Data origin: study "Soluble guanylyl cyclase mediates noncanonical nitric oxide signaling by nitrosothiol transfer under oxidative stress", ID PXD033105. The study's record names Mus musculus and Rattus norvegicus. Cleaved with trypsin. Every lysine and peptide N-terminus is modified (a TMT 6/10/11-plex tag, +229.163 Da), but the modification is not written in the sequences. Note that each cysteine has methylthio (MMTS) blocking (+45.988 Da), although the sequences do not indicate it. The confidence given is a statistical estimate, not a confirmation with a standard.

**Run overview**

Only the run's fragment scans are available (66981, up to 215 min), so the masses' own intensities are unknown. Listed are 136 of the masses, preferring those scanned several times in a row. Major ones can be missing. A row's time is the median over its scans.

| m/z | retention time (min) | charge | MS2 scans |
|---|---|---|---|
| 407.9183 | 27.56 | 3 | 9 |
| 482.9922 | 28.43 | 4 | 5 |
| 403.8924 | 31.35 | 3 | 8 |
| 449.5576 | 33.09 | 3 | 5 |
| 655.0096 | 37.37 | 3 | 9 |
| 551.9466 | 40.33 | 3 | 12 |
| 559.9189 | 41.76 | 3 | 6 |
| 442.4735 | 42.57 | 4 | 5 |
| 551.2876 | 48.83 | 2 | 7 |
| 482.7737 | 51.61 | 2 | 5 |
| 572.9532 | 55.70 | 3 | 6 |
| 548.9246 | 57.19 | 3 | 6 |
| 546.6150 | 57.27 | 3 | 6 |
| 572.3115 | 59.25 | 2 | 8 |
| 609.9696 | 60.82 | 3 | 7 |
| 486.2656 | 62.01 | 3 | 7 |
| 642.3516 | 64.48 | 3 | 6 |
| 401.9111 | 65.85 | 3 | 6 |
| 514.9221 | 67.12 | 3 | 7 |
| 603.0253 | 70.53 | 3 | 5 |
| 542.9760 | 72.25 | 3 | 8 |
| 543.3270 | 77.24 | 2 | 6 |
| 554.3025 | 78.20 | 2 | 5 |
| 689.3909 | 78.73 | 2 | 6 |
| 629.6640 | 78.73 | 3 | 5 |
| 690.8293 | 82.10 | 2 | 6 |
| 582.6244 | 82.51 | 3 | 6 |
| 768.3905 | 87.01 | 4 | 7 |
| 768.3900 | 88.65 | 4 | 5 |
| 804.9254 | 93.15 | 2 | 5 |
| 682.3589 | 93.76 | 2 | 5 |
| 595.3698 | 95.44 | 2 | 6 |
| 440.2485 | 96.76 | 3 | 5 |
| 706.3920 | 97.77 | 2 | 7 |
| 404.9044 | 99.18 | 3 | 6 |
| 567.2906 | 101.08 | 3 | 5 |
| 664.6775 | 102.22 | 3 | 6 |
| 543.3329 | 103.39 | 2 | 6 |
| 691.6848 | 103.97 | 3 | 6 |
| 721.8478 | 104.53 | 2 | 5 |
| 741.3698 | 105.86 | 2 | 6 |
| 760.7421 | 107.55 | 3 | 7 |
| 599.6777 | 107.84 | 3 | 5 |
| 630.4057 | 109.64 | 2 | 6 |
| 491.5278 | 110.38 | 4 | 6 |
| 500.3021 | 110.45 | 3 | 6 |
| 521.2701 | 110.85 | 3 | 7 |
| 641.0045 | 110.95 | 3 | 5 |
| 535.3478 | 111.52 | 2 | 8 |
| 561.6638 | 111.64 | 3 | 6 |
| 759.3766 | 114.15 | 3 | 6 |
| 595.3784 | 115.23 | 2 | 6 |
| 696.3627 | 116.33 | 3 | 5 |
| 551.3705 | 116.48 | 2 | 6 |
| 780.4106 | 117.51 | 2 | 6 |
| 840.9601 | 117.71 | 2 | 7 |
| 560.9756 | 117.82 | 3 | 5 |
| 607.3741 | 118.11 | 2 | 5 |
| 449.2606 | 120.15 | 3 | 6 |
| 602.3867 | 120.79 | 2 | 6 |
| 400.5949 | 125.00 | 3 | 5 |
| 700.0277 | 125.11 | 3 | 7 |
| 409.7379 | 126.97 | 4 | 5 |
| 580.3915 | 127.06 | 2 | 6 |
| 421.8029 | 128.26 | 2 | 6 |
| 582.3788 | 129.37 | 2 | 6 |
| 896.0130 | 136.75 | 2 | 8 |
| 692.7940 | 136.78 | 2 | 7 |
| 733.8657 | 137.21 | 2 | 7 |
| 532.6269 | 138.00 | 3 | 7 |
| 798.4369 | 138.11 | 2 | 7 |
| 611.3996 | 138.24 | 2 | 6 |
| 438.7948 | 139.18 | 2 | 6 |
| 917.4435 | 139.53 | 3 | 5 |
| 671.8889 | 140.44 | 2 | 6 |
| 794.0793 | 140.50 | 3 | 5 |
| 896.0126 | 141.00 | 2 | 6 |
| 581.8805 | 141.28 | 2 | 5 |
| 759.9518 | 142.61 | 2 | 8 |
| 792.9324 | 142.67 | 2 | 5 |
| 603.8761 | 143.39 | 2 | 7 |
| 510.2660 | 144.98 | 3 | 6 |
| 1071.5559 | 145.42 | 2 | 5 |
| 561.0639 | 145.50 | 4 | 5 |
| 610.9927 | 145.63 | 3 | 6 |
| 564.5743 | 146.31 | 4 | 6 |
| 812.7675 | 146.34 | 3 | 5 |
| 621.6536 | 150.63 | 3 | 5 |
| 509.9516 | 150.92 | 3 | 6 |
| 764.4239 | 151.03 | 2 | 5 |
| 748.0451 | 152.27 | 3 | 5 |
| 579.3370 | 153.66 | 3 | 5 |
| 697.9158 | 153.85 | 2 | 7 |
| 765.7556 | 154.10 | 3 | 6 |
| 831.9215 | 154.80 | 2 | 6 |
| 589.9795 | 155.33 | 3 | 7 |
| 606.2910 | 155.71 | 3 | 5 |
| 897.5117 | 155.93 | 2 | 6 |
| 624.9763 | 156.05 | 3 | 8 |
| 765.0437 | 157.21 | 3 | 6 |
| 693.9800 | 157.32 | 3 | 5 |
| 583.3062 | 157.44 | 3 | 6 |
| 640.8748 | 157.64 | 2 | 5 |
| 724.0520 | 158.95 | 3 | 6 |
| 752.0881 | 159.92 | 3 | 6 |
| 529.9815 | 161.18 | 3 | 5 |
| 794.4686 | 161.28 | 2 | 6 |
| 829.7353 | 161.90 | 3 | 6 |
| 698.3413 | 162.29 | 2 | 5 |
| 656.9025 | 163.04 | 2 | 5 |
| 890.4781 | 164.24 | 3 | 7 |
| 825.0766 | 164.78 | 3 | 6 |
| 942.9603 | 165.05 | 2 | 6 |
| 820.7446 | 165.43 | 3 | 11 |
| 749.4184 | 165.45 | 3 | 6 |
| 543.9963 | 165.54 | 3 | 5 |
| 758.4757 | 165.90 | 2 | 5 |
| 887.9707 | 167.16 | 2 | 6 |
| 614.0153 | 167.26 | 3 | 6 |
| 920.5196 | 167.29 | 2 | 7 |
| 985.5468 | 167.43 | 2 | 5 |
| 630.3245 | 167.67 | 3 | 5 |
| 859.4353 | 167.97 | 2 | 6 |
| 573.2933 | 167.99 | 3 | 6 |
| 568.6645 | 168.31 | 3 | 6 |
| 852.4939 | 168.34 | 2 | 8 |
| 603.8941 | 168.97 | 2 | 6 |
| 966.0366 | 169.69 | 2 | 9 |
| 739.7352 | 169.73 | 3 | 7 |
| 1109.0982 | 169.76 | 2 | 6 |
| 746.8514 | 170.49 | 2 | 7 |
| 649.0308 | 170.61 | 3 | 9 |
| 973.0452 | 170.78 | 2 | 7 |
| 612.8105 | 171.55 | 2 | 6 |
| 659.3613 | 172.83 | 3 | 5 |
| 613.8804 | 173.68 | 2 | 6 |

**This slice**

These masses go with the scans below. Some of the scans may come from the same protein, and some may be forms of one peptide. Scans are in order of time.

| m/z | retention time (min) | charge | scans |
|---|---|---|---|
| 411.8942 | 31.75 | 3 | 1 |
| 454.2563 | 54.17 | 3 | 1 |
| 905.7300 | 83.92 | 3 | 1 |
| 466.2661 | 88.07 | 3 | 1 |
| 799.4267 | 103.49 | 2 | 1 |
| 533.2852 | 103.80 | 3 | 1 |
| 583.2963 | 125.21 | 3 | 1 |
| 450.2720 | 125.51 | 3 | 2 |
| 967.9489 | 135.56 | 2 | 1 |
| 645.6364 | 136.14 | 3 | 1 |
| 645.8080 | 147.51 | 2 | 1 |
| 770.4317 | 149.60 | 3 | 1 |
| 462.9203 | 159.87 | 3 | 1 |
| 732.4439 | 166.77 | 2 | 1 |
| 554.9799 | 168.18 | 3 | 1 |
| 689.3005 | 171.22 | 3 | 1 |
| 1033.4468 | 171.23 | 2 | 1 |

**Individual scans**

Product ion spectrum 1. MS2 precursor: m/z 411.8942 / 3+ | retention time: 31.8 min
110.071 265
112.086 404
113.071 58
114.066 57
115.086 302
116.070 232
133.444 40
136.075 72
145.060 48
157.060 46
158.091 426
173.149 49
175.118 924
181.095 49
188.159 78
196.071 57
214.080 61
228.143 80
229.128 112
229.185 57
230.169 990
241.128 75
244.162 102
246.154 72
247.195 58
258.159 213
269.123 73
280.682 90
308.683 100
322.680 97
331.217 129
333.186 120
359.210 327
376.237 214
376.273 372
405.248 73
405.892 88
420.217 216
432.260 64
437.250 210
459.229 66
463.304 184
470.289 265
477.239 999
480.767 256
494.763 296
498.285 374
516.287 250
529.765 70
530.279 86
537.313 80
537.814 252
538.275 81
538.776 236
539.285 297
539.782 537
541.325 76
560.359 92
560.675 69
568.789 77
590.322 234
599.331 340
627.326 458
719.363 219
Ions assigned: 112.086 = imm. R-NH3, 145.060 = int GS, 158.091 = y1-NH3, 175.118 = y1, 228.143 = y2-H2O, 229.128 = y2-NH3, 230.169 = intact tag, 246.154 = y2, 258.159 = b2²⁺, 322.680 = b3²⁺, 331.217 = a1, 333.186 = y3, 359.210 = b1, 405.892 = parent-H2O³⁺, 420.217 = y4, 459.229 = y5-H2O, 477.239 = y5, 494.763 = b7²⁺, 498.285 = b2-NH3, 530.279 = b8²⁺, 590.322 = y6, 627.326 = b3-NH3, 719.363 = y7
Best match: ERELGSSAR
Posterior probability: 0.99
From: DDB1- and CUL4-associated factor 8 (Dcaf8, Q5U2M6, Rattus norvegicus)

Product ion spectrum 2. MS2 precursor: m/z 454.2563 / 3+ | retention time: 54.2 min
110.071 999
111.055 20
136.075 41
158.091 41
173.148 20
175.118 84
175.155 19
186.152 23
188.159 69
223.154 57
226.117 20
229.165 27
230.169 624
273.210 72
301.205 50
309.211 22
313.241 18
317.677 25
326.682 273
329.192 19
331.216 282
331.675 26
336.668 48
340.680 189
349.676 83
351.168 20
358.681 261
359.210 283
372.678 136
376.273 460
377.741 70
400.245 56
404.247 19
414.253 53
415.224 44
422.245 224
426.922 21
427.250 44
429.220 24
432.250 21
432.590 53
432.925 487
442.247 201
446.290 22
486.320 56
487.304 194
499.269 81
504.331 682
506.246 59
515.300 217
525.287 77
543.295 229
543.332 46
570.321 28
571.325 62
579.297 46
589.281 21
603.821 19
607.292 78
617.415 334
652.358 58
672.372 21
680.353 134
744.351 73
Ions assigned: 110.071 = imm. H, 230.169 = intact tag, 309.211 = y3²⁺, 331.216 = a1, 359.210 = b1, 372.678 = b4²⁺, 376.273 = y1, 377.741 = y4²⁺, 429.220 = b5²⁺, 432.925 = parent-CH4SO³⁺, 442.247 = b2-CH4SO, 486.320 = y2-H2O, 487.304 = y2-NH3, 504.331 = y2, 506.246 = b2, 543.295 = b3-CH4SO, 579.297 = a3, 589.281 = b3-H2O, 607.292 = b3, 617.415 = y3, 680.353 = b4-CH4SO, 744.351 = b4
Best match: EM(ox)THLQK
Posterior probability: 0.99
From: Structural maintenance of chromosomes protein 1A (Smc1a, Q9Z1M9, Rattus norvegicus)

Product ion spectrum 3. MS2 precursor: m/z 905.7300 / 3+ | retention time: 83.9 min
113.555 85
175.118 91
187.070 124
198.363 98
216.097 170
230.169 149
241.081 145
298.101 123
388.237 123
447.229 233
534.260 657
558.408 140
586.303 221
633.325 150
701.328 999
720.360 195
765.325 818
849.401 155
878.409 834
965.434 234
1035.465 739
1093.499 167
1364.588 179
Ions assigned: 175.118 = y1, 187.070 = int EG, 216.097 = int SQ, 230.169 = intact tag, 388.237 = b2, 447.229 = y4, 534.260 = y5, 586.303 = b4-CH4SO, 633.325 = y6, 701.328 = b5-CH4SO, 720.360 = y7, 765.325 = b5, 849.401 = y8, 878.409 = b6, 965.434 = b7, 1035.465 = y10, 1093.499 = b8, 1364.588 = y14
Best match: GTM(ox)DDISQEEGGSQGEESVSGSQR
Posterior probability: 0.99
From: Structural maintenance of chromosomes protein 1A (Smc1a, Q9Z1M9, Rattus norvegicus)

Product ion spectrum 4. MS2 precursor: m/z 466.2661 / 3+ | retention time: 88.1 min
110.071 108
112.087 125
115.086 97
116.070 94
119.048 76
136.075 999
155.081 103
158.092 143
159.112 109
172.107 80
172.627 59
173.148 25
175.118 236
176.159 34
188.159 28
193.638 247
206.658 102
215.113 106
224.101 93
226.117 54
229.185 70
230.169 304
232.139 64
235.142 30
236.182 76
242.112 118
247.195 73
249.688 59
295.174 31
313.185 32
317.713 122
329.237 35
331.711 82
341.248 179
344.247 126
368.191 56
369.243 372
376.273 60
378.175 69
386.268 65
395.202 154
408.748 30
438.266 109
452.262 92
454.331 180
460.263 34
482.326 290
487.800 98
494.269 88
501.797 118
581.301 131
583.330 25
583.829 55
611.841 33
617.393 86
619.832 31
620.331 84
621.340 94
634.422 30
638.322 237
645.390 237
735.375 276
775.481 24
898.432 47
Ions assigned: 112.087 = imm. R-NH3, 136.075 = imm. Y, 155.081 = int PG, 158.092 = y1-NH3, 175.118 = y1, 193.638 = b1²⁺, 215.113 = y2-NH3, 224.101 = int PGS-H2O, 230.169 = intact tag, 232.139 = y2, 242.112 = int PGS, 331.711 = b3²⁺, 368.191 = y7²⁺, 378.175 = y3-NH3, 386.268 = b1, 395.202 = y3, 408.748 = b5²⁺, 452.262 = b6²⁺, 460.263 = parent-H2O³⁺, 482.326 = b2-NH3, 494.269 = y4, 501.797 = b7²⁺, 581.301 = y5, 583.330 = b8²⁺, 611.841 = b9²⁺, 634.422 = a3, 638.322 = y6, 645.390 = b3-NH3, 735.375 = y7, 898.432 = y8
Best match: RLYPGSVYGR
Posterior probability: 0.99
From: Structural maintenance of chromosomes protein 1A (Smc1a, Q9Z1M9, Rattus norvegicus)

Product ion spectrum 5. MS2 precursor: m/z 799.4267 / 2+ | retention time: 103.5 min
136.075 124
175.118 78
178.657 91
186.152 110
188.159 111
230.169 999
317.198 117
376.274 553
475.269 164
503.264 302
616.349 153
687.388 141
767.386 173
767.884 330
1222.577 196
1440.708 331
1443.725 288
Ions assigned: 136.075 = imm. Y, 230.169 = intact tag, 317.198 = b1, 376.274 = y1, 475.269 = a3, 503.264 = b3, 616.349 = b4, 687.388 = b5, 1222.577 = b9
Best match: SGELAQEYDK
Posterior probability: 0.99
From: Structural maintenance of chromosomes protein 1A (Smc1a, Q9Z1M9, Rattus norvegicus)

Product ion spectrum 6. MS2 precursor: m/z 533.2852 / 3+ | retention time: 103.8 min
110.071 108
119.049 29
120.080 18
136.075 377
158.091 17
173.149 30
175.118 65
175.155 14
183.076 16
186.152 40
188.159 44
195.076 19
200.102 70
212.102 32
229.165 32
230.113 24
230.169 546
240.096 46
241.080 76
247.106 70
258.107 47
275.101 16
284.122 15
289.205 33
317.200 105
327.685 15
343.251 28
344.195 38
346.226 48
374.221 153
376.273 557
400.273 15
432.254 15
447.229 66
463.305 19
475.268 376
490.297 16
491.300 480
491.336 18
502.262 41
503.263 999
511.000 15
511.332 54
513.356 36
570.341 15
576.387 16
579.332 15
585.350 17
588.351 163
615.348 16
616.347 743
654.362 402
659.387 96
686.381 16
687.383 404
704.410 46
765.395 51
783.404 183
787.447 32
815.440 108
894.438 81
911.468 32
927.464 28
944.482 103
The same neutral mass as scan 5, at another charge and at about the same time. The peaks in common include scan 5's b1, b3, b4, b5 and y1.
Ions assigned: 136.075 = imm. Y, 200.102 = int AQ, 230.113 = int QE-CO, 230.169 = intact tag, 240.096 = int QE-H2O, 258.107 = int QE, 289.205 = a1, 317.200 = b1, 327.685 = y3²⁺, 346.226 = a2, 374.221 = b2, 376.273 = y1, 447.229 = y5-H2O²⁺, 475.268 = a3, 491.300 = y2, 503.263 = b3, 588.351 = a4, 616.347 = b4, 654.362 = y3, 659.387 = a5, 687.383 = b5, 765.395 = y4-H2O, 783.404 = y4, 787.447 = a6, 815.440 = b6, 894.438 = y5-NH3, 911.468 = y5, 927.464 = b7-NH3, 944.482 = b7
Best match: SGELAQEYDK
Posterior probability: 0.99
From: Structural maintenance of chromosomes protein 1A (Smc1a, Q9Z1M9, Rattus norvegicus)

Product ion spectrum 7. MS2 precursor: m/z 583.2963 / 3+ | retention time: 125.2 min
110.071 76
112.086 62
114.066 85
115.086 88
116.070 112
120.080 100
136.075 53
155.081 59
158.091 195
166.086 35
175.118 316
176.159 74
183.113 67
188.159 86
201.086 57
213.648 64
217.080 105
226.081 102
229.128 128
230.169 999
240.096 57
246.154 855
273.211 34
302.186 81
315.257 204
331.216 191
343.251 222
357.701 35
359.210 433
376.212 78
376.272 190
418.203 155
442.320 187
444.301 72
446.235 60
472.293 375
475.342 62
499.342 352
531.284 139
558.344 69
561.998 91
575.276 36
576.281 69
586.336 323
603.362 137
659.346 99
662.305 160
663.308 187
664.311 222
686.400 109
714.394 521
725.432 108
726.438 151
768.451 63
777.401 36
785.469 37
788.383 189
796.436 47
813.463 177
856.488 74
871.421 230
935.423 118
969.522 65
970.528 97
Ions assigned: 112.086 = imm. R-NH3, 158.091 = y1-NH3, 175.118 = y1, 229.128 = y2-NH3, 230.169 = intact tag, 246.154 = y2, 331.216 = a1, 359.210 = b1, 418.203 = y4, 444.301 = a2, 472.293 = b2, 531.284 = y5, 558.344 = a3, 586.336 = b3, 659.346 = y6, 686.400 = a4, 714.394 = b4, 785.469 = a5, 788.383 = y7, 796.436 = b5-NH3, 813.463 = b5, 871.421 = y8-CH4SO, 935.423 = y8
Best match: ELNQVM(ox)EQLGDAR
Posterior probability: 0.99
From: Structural maintenance of chromosomes protein 1A (Smc1a, Q9Z1M9, Rattus norvegicus)

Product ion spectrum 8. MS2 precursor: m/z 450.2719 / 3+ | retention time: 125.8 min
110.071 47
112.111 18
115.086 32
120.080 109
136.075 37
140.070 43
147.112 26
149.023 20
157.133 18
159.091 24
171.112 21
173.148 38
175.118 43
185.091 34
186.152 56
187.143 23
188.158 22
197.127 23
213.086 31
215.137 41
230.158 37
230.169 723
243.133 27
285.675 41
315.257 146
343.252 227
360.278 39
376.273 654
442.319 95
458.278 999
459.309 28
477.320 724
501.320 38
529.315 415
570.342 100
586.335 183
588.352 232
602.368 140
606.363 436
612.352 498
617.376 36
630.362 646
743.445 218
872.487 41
Ions assigned: 215.137 = int IE-CO, 230.158 = y2-H2O²⁺, 230.169 = intact tag, 243.133 = int IE, 376.273 = y1, 458.278 = b2, 459.309 = y2-H2O, 477.320 = y2, 588.352 = y3-H2O, 602.368 = a4, 606.363 = y3, 612.352 = b4-H2O, 630.362 = b4, 743.445 = b5, 872.487 = b6
Best match: EVTAIETK
Posterior probability: 0.95
From: Structural maintenance of chromosomes protein 1A (Smc1a, Q9Z1M9, Rattus norvegicus)

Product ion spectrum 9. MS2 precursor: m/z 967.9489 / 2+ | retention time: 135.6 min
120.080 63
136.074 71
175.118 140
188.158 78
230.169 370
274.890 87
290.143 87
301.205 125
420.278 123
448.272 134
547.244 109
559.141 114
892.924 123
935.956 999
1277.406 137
Ions assigned: 120.080 = imm. F, 136.074 = imm. Y, 175.118 = y1, 230.169 = intact tag, 290.143 = y2, 301.205 = b1, 420.278 = a2, 448.272 = b2, 547.244 = y5
Best match: AFVSM(ox)VYSEEGAEDR
Posterior probability: 0.90
From: Structural maintenance of chromosomes protein 1A (Smc1a, Q9Z1M9, Rattus norvegicus)

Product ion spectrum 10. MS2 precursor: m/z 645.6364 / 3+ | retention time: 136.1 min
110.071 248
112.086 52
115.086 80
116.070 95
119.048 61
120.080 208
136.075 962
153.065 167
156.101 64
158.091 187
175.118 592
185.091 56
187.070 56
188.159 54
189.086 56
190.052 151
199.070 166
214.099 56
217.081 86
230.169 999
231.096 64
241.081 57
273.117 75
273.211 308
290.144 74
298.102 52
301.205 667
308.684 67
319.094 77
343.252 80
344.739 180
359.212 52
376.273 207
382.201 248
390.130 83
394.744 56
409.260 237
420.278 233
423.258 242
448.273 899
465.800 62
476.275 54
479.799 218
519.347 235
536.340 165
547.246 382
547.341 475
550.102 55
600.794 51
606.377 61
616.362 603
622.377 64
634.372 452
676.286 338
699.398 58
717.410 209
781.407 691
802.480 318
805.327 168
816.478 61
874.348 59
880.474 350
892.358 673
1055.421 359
The same neutral mass as scan 9, at another charge. The peaks in common include scan 9's b1, b2, y1, y2 and y5.
Ions assigned: 112.086 = imm. R-NH3, 120.080 = imm. F, 136.075 = imm. Y, 158.091 = y1-NH3, 175.118 = y1, 187.070 = int EG, 189.086 = int SE-CO, 199.070 = int SE-H2O, 217.081 = int SE, 230.169 = intact tag, 273.117 = y2-NH3, 273.211 = a1, 290.144 = y2, 301.205 = b1, 420.278 = a2, 448.273 = b2, 519.347 = a3, 547.246 = y5, 547.341 = b3, 606.377 = a4, 616.362 = b4-H2O, 634.372 = b4, 676.286 = y6, 717.410 = b5-CH4SO, 781.407 = b5, 805.327 = y7, 816.478 = b6-CH4SO, 874.348 = y8-H2O, 880.474 = b6, 892.358 = y8, 1055.421 = y9
Best match: AFVSM(ox)VYSEEGAEDR
Posterior probability: 0.99
From: Structural maintenance of chromosomes protein 1A (Smc1a, Q9Z1M9, Rattus norvegicus)

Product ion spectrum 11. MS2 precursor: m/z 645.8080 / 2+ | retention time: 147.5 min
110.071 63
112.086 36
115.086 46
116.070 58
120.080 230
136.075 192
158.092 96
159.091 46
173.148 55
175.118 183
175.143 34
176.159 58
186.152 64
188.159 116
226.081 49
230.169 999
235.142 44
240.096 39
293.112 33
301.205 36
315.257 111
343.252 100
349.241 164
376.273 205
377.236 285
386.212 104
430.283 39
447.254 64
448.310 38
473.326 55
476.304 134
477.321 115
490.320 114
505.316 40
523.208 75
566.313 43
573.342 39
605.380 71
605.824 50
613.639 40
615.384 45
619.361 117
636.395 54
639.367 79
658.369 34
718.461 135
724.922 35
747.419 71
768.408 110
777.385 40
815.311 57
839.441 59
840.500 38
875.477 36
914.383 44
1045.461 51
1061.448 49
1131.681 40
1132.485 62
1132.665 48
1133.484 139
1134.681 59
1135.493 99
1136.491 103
Ions assigned: 112.086 = imm. R-NH3, 120.080 = imm. F, 136.075 = imm. Y, 158.092 = y1-NH3, 175.118 = y1, 230.169 = intact tag, 349.241 = a1, 377.236 = b1, 448.310 = a2, 476.304 = b2, 523.208 = y5, 639.367 = b3, 768.408 = b4, 815.311 = y7, 839.441 = b5, 914.383 = y8, 1045.461 = b7
Best match: FVYEACGAR
Posterior probability: 0.99
From: DDB1- and CUL4-associated factor 8 (Dcaf8, Q5U2M6, Rattus norvegicus)
Probably co-isolated: FLEQQNQVLQTK, charge 3, m/z 645.37; its peaks: 376.273 = y1, 477.321 = y2, 490.320 = b2, 605.380 = y3, 619.361 = b3, 718.461 = y4, 747.419 = b4, 875.477 = b5

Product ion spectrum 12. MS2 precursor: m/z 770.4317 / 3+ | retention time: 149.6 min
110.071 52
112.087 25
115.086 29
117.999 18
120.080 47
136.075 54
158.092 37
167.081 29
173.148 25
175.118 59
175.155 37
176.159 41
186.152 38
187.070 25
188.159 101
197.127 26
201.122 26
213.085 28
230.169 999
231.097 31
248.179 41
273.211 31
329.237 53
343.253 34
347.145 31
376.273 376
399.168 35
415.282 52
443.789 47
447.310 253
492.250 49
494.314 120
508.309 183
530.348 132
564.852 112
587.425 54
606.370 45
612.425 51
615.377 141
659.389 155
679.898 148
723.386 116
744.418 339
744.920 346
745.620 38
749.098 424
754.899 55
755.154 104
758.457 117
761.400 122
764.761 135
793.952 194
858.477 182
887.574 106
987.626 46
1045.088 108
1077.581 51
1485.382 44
Ions assigned: 230.169 = intact tag, 376.273 = y1, 415.282 = b3²⁺, 443.789 = b4²⁺, 447.310 = y2, 508.309 = b5²⁺, 530.348 = y3-CH4SO, 564.852 = b6²⁺, 587.425 = b1, 606.370 = b7-H2O²⁺, 615.377 = b7²⁺, 659.389 = y4-CH4SO, 679.898 = b8²⁺, 723.386 = y4, 744.418 = b9²⁺, 744.920 = b9²⁺ isotope, 749.098 = parent-CH4SO³⁺, 758.457 = y5-CH4SO, 764.761 = parent-NH3³⁺, 793.952 = b10²⁺, 858.477 = b11²⁺
Best match: KLEGELTEEVEM(ox)AK
Posterior probability: 0.99
From: Structural maintenance of chromosomes protein 1A (Smc1a, Q9Z1M9, Rattus norvegicus)

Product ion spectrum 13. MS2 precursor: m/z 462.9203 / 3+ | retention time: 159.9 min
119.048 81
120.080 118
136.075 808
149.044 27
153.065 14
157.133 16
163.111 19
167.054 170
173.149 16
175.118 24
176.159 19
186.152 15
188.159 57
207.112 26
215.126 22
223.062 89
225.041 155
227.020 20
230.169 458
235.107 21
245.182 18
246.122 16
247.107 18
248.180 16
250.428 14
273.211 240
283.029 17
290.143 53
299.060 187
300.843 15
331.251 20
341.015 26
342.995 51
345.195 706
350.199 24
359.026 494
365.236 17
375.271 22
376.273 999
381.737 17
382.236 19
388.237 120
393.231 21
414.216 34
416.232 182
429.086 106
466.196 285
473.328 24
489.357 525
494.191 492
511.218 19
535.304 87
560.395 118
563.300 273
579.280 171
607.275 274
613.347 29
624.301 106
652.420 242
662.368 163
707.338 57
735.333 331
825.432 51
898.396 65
Ions assigned: 136.075 = imm. Y, 230.169 = intact tag, 245.182 = y2²⁺, 345.195 = b1, 376.273 = y1, 466.196 = a2, 489.357 = y2, 494.191 = b2, 579.280 = a3, 607.275 = b3, 652.420 = y3, 707.338 = a4, 735.333 = b4, 898.396 = b5
Best match: DCIQYIK
Posterior probability: 0.95
From: Structural maintenance of chromosomes protein 1A (Smc1a, Q9Z1M9, Rattus norvegicus)

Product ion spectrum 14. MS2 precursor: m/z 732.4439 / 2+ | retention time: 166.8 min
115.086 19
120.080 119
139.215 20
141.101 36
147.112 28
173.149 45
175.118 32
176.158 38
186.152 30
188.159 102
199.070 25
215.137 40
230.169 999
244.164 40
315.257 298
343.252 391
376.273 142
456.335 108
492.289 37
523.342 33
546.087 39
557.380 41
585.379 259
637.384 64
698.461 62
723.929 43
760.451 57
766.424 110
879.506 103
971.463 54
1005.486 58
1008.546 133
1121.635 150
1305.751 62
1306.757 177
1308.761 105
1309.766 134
Ions assigned: 120.080 = imm. F, 230.169 = intact tag, 315.257 = a1, 343.252 = b1, 376.273 = y1, 456.335 = b2, 523.342 = y2, 557.380 = a3, 585.379 = b3, 637.384 = y3, 698.461 = b4, 723.929 = parent-NH3²⁺, 766.424 = y4, 879.506 = y5, 1008.546 = y6, 1121.635 = y7
Best match: LIEIENFK
Posterior probability: 0.99
From: Structural maintenance of chromosomes protein 1A (Smc1a, Q9Z1M9, Rattus norvegicus)

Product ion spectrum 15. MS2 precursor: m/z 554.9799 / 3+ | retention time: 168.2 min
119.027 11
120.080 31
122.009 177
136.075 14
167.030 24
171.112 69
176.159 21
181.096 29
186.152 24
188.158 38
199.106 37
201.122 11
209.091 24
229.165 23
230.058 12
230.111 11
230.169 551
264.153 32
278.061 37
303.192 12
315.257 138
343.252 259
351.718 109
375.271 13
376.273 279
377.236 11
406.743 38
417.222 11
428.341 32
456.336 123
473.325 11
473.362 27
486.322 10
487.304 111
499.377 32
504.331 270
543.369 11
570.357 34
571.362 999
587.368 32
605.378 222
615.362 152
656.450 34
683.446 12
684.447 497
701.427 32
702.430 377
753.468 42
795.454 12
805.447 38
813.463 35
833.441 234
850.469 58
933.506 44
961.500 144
Ions assigned: 171.112 = int PT-CO, 181.096 = int PT-H2O, 199.106 = int PT, 230.111 = int TQ, 230.169 = intact tag, 278.061 = int CQ, 303.192 = y3²⁺, 315.257 = a1, 343.252 = b1, 351.718 = y4²⁺, 376.273 = y1, 406.743 = y5-H2O²⁺, 428.341 = a2, 456.336 = b2, 486.322 = y2-H2O, 487.304 = y2-NH3, 504.331 = y2, 543.369 = a3, 571.362 = b3, 587.368 = y3-H2O, 605.378 = y3, 656.450 = a4, 684.447 = b4, 702.430 = y4, 805.447 = a5, 813.463 = y5-NH3, 833.441 = b5, 933.506 = a6, 961.500 = b6
Best match: LIDLCQPTQK
Posterior probability: 0.99
From: Structural maintenance of chromosomes protein 1A (Smc1a, Q9Z1M9, Rattus norvegicus)

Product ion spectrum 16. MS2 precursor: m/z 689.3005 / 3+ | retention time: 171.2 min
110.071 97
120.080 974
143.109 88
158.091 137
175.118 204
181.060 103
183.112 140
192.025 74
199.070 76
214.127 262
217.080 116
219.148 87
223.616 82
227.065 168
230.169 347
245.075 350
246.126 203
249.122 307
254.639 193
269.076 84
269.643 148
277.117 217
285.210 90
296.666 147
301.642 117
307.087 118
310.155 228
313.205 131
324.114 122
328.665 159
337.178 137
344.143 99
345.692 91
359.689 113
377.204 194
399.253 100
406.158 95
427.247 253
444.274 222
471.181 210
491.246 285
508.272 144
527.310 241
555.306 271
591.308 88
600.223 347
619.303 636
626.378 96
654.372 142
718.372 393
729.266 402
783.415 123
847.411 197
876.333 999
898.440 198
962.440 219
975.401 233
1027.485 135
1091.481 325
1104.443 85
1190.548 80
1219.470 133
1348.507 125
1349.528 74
Ions assigned: 120.080 = imm. F, 158.091 = y1-NH3, 175.118 = y1, 217.080 = int ED-CO, 227.065 = int ED-H2O, 230.169 = intact tag, 245.075 = int ED, 249.122 = int FE-CO, 277.117 = int FE, 307.087 = y2-NH3, 324.114 = y2, 344.143 = int VED, 377.204 = b1, 406.158 = int FEE, 427.247 = b2-CH4SO, 471.181 = y3, 491.246 = b2, 555.306 = b3-CH4SO, 591.308 = a3, 600.223 = y4, 619.303 = b3, 654.372 = b4-CH4SO, 718.372 = b4, 729.266 = y5, 783.415 = b5-CH4SO, 847.411 = b5, 876.333 = y6, 898.440 = b6-CH4SO, 962.440 = b6, 975.401 = y7, 1027.485 = b7-CH4SO, 1091.481 = b7, 1104.443 = y8, 1190.548 = b8, 1219.470 = y9, 1348.507 = y10
Best match: M(ox)NQVEDEVFEEFCR
Posterior probability: 0.99
From: Structural maintenance of chromosomes protein 1A (Smc1a, Q9Z1M9, Rattus norvegicus)

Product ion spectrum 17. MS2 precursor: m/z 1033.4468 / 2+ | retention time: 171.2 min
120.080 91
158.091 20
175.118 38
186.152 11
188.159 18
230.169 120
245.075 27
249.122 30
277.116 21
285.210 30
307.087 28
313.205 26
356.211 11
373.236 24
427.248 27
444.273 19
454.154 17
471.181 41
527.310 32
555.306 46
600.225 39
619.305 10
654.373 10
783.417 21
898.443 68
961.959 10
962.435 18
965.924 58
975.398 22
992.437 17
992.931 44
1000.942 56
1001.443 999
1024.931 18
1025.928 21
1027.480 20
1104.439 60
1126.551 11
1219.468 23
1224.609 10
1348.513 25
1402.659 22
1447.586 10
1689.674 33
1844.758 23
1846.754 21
The same neutral mass as scan 16, at another charge and at about the same time. Recurring here: that scan's b6, y1, y3, y4, y7, y8, y9 and y10.
Ions assigned: 120.080 = imm. F, 158.091 = y1-NH3, 175.118 = y1, 230.169 = intact tag, 307.087 = y2-NH3, 427.248 = b2-CH4SO, 454.154 = y3-NH3, 471.181 = y3, 555.306 = b3-CH4SO, 600.225 = y4, 619.305 = b3, 654.373 = b4-CH4SO, 783.417 = b5-CH4SO, 898.443 = b6-CH4SO, 962.435 = b6, 975.398 = y7, 1001.443 = parent-CH4SO²⁺, 1024.931 = parent-NH3²⁺, 1027.480 = b7-CH4SO, 1104.439 = y8, 1126.551 = b8-CH4SO, 1219.468 = y9, 1348.513 = y10, 1402.659 = b10-CH4SO, 1447.586 = y11, 1689.674 = y13
Best match: M(ox)NQVEDEVFEEFCR
Posterior probability: 0.99
From: Structural maintenance of chromosomes protein 1A (Smc1a, Q9Z1M9, Rattus norvegicus)

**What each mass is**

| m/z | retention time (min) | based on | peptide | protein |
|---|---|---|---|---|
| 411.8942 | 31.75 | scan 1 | ERELGSSAR | Dcaf8 |
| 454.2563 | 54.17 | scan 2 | EM(ox)THLQK | Smc1a |
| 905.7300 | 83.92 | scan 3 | GTM(ox)DDISQEEGGSQGEESVSGSQR | Smc1a |
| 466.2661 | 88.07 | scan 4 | RLYPGSVYGR | Smc1a |
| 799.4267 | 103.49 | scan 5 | SGELAQEYDK | Smc1a |
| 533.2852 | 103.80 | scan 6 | SGELAQEYDK | Smc1a |
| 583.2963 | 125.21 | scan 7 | ELNQVM(ox)EQLGDAR | Smc1a |
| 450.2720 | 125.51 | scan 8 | EVTAIETK | Smc1a |
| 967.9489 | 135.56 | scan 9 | AFVSM(ox)VYSEEGAEDR | Smc1a |
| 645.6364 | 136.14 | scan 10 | AFVSM(ox)VYSEEGAEDR | Smc1a |
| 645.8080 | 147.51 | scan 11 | FVYEACGAR | Dcaf8 |
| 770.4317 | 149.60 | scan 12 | KLEGELTEEVEM(ox)AK | Smc1a |
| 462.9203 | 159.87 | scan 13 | DCIQYIK | Smc1a |
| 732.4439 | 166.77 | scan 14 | LIEIENFK | Smc1a |
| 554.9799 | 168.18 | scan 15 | LIDLCQPTQK | Smc1a |
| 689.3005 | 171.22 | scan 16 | M(ox)NQVEDEVFEEFCR | Smc1a |
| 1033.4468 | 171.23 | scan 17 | M(ox)NQVEDEVFEEFCR | Smc1a |

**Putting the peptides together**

- Scans 1 and 11: 2 peptides of DDB1- and CUL4-associated factor 8 (Dcaf8, Q5U2M6, Rattus norvegicus). These scans cover residues 154-171 of its 591 residues.
- Scans 2, 3, 4, 5, 6, 7, 8, 9, 10, 12, 13, 14, 15, 16 and 17: 12 peptides of Structural maintenance of chromosomes protein 1A (Smc1a, Q9Z1M9, Rattus norvegicus). These scans cover residues 6-13, 78-92, 161-170, 454-467, 476-488, 509-528, 555-561, 769-782, 904-918 and 945-968 of its 1233 residues.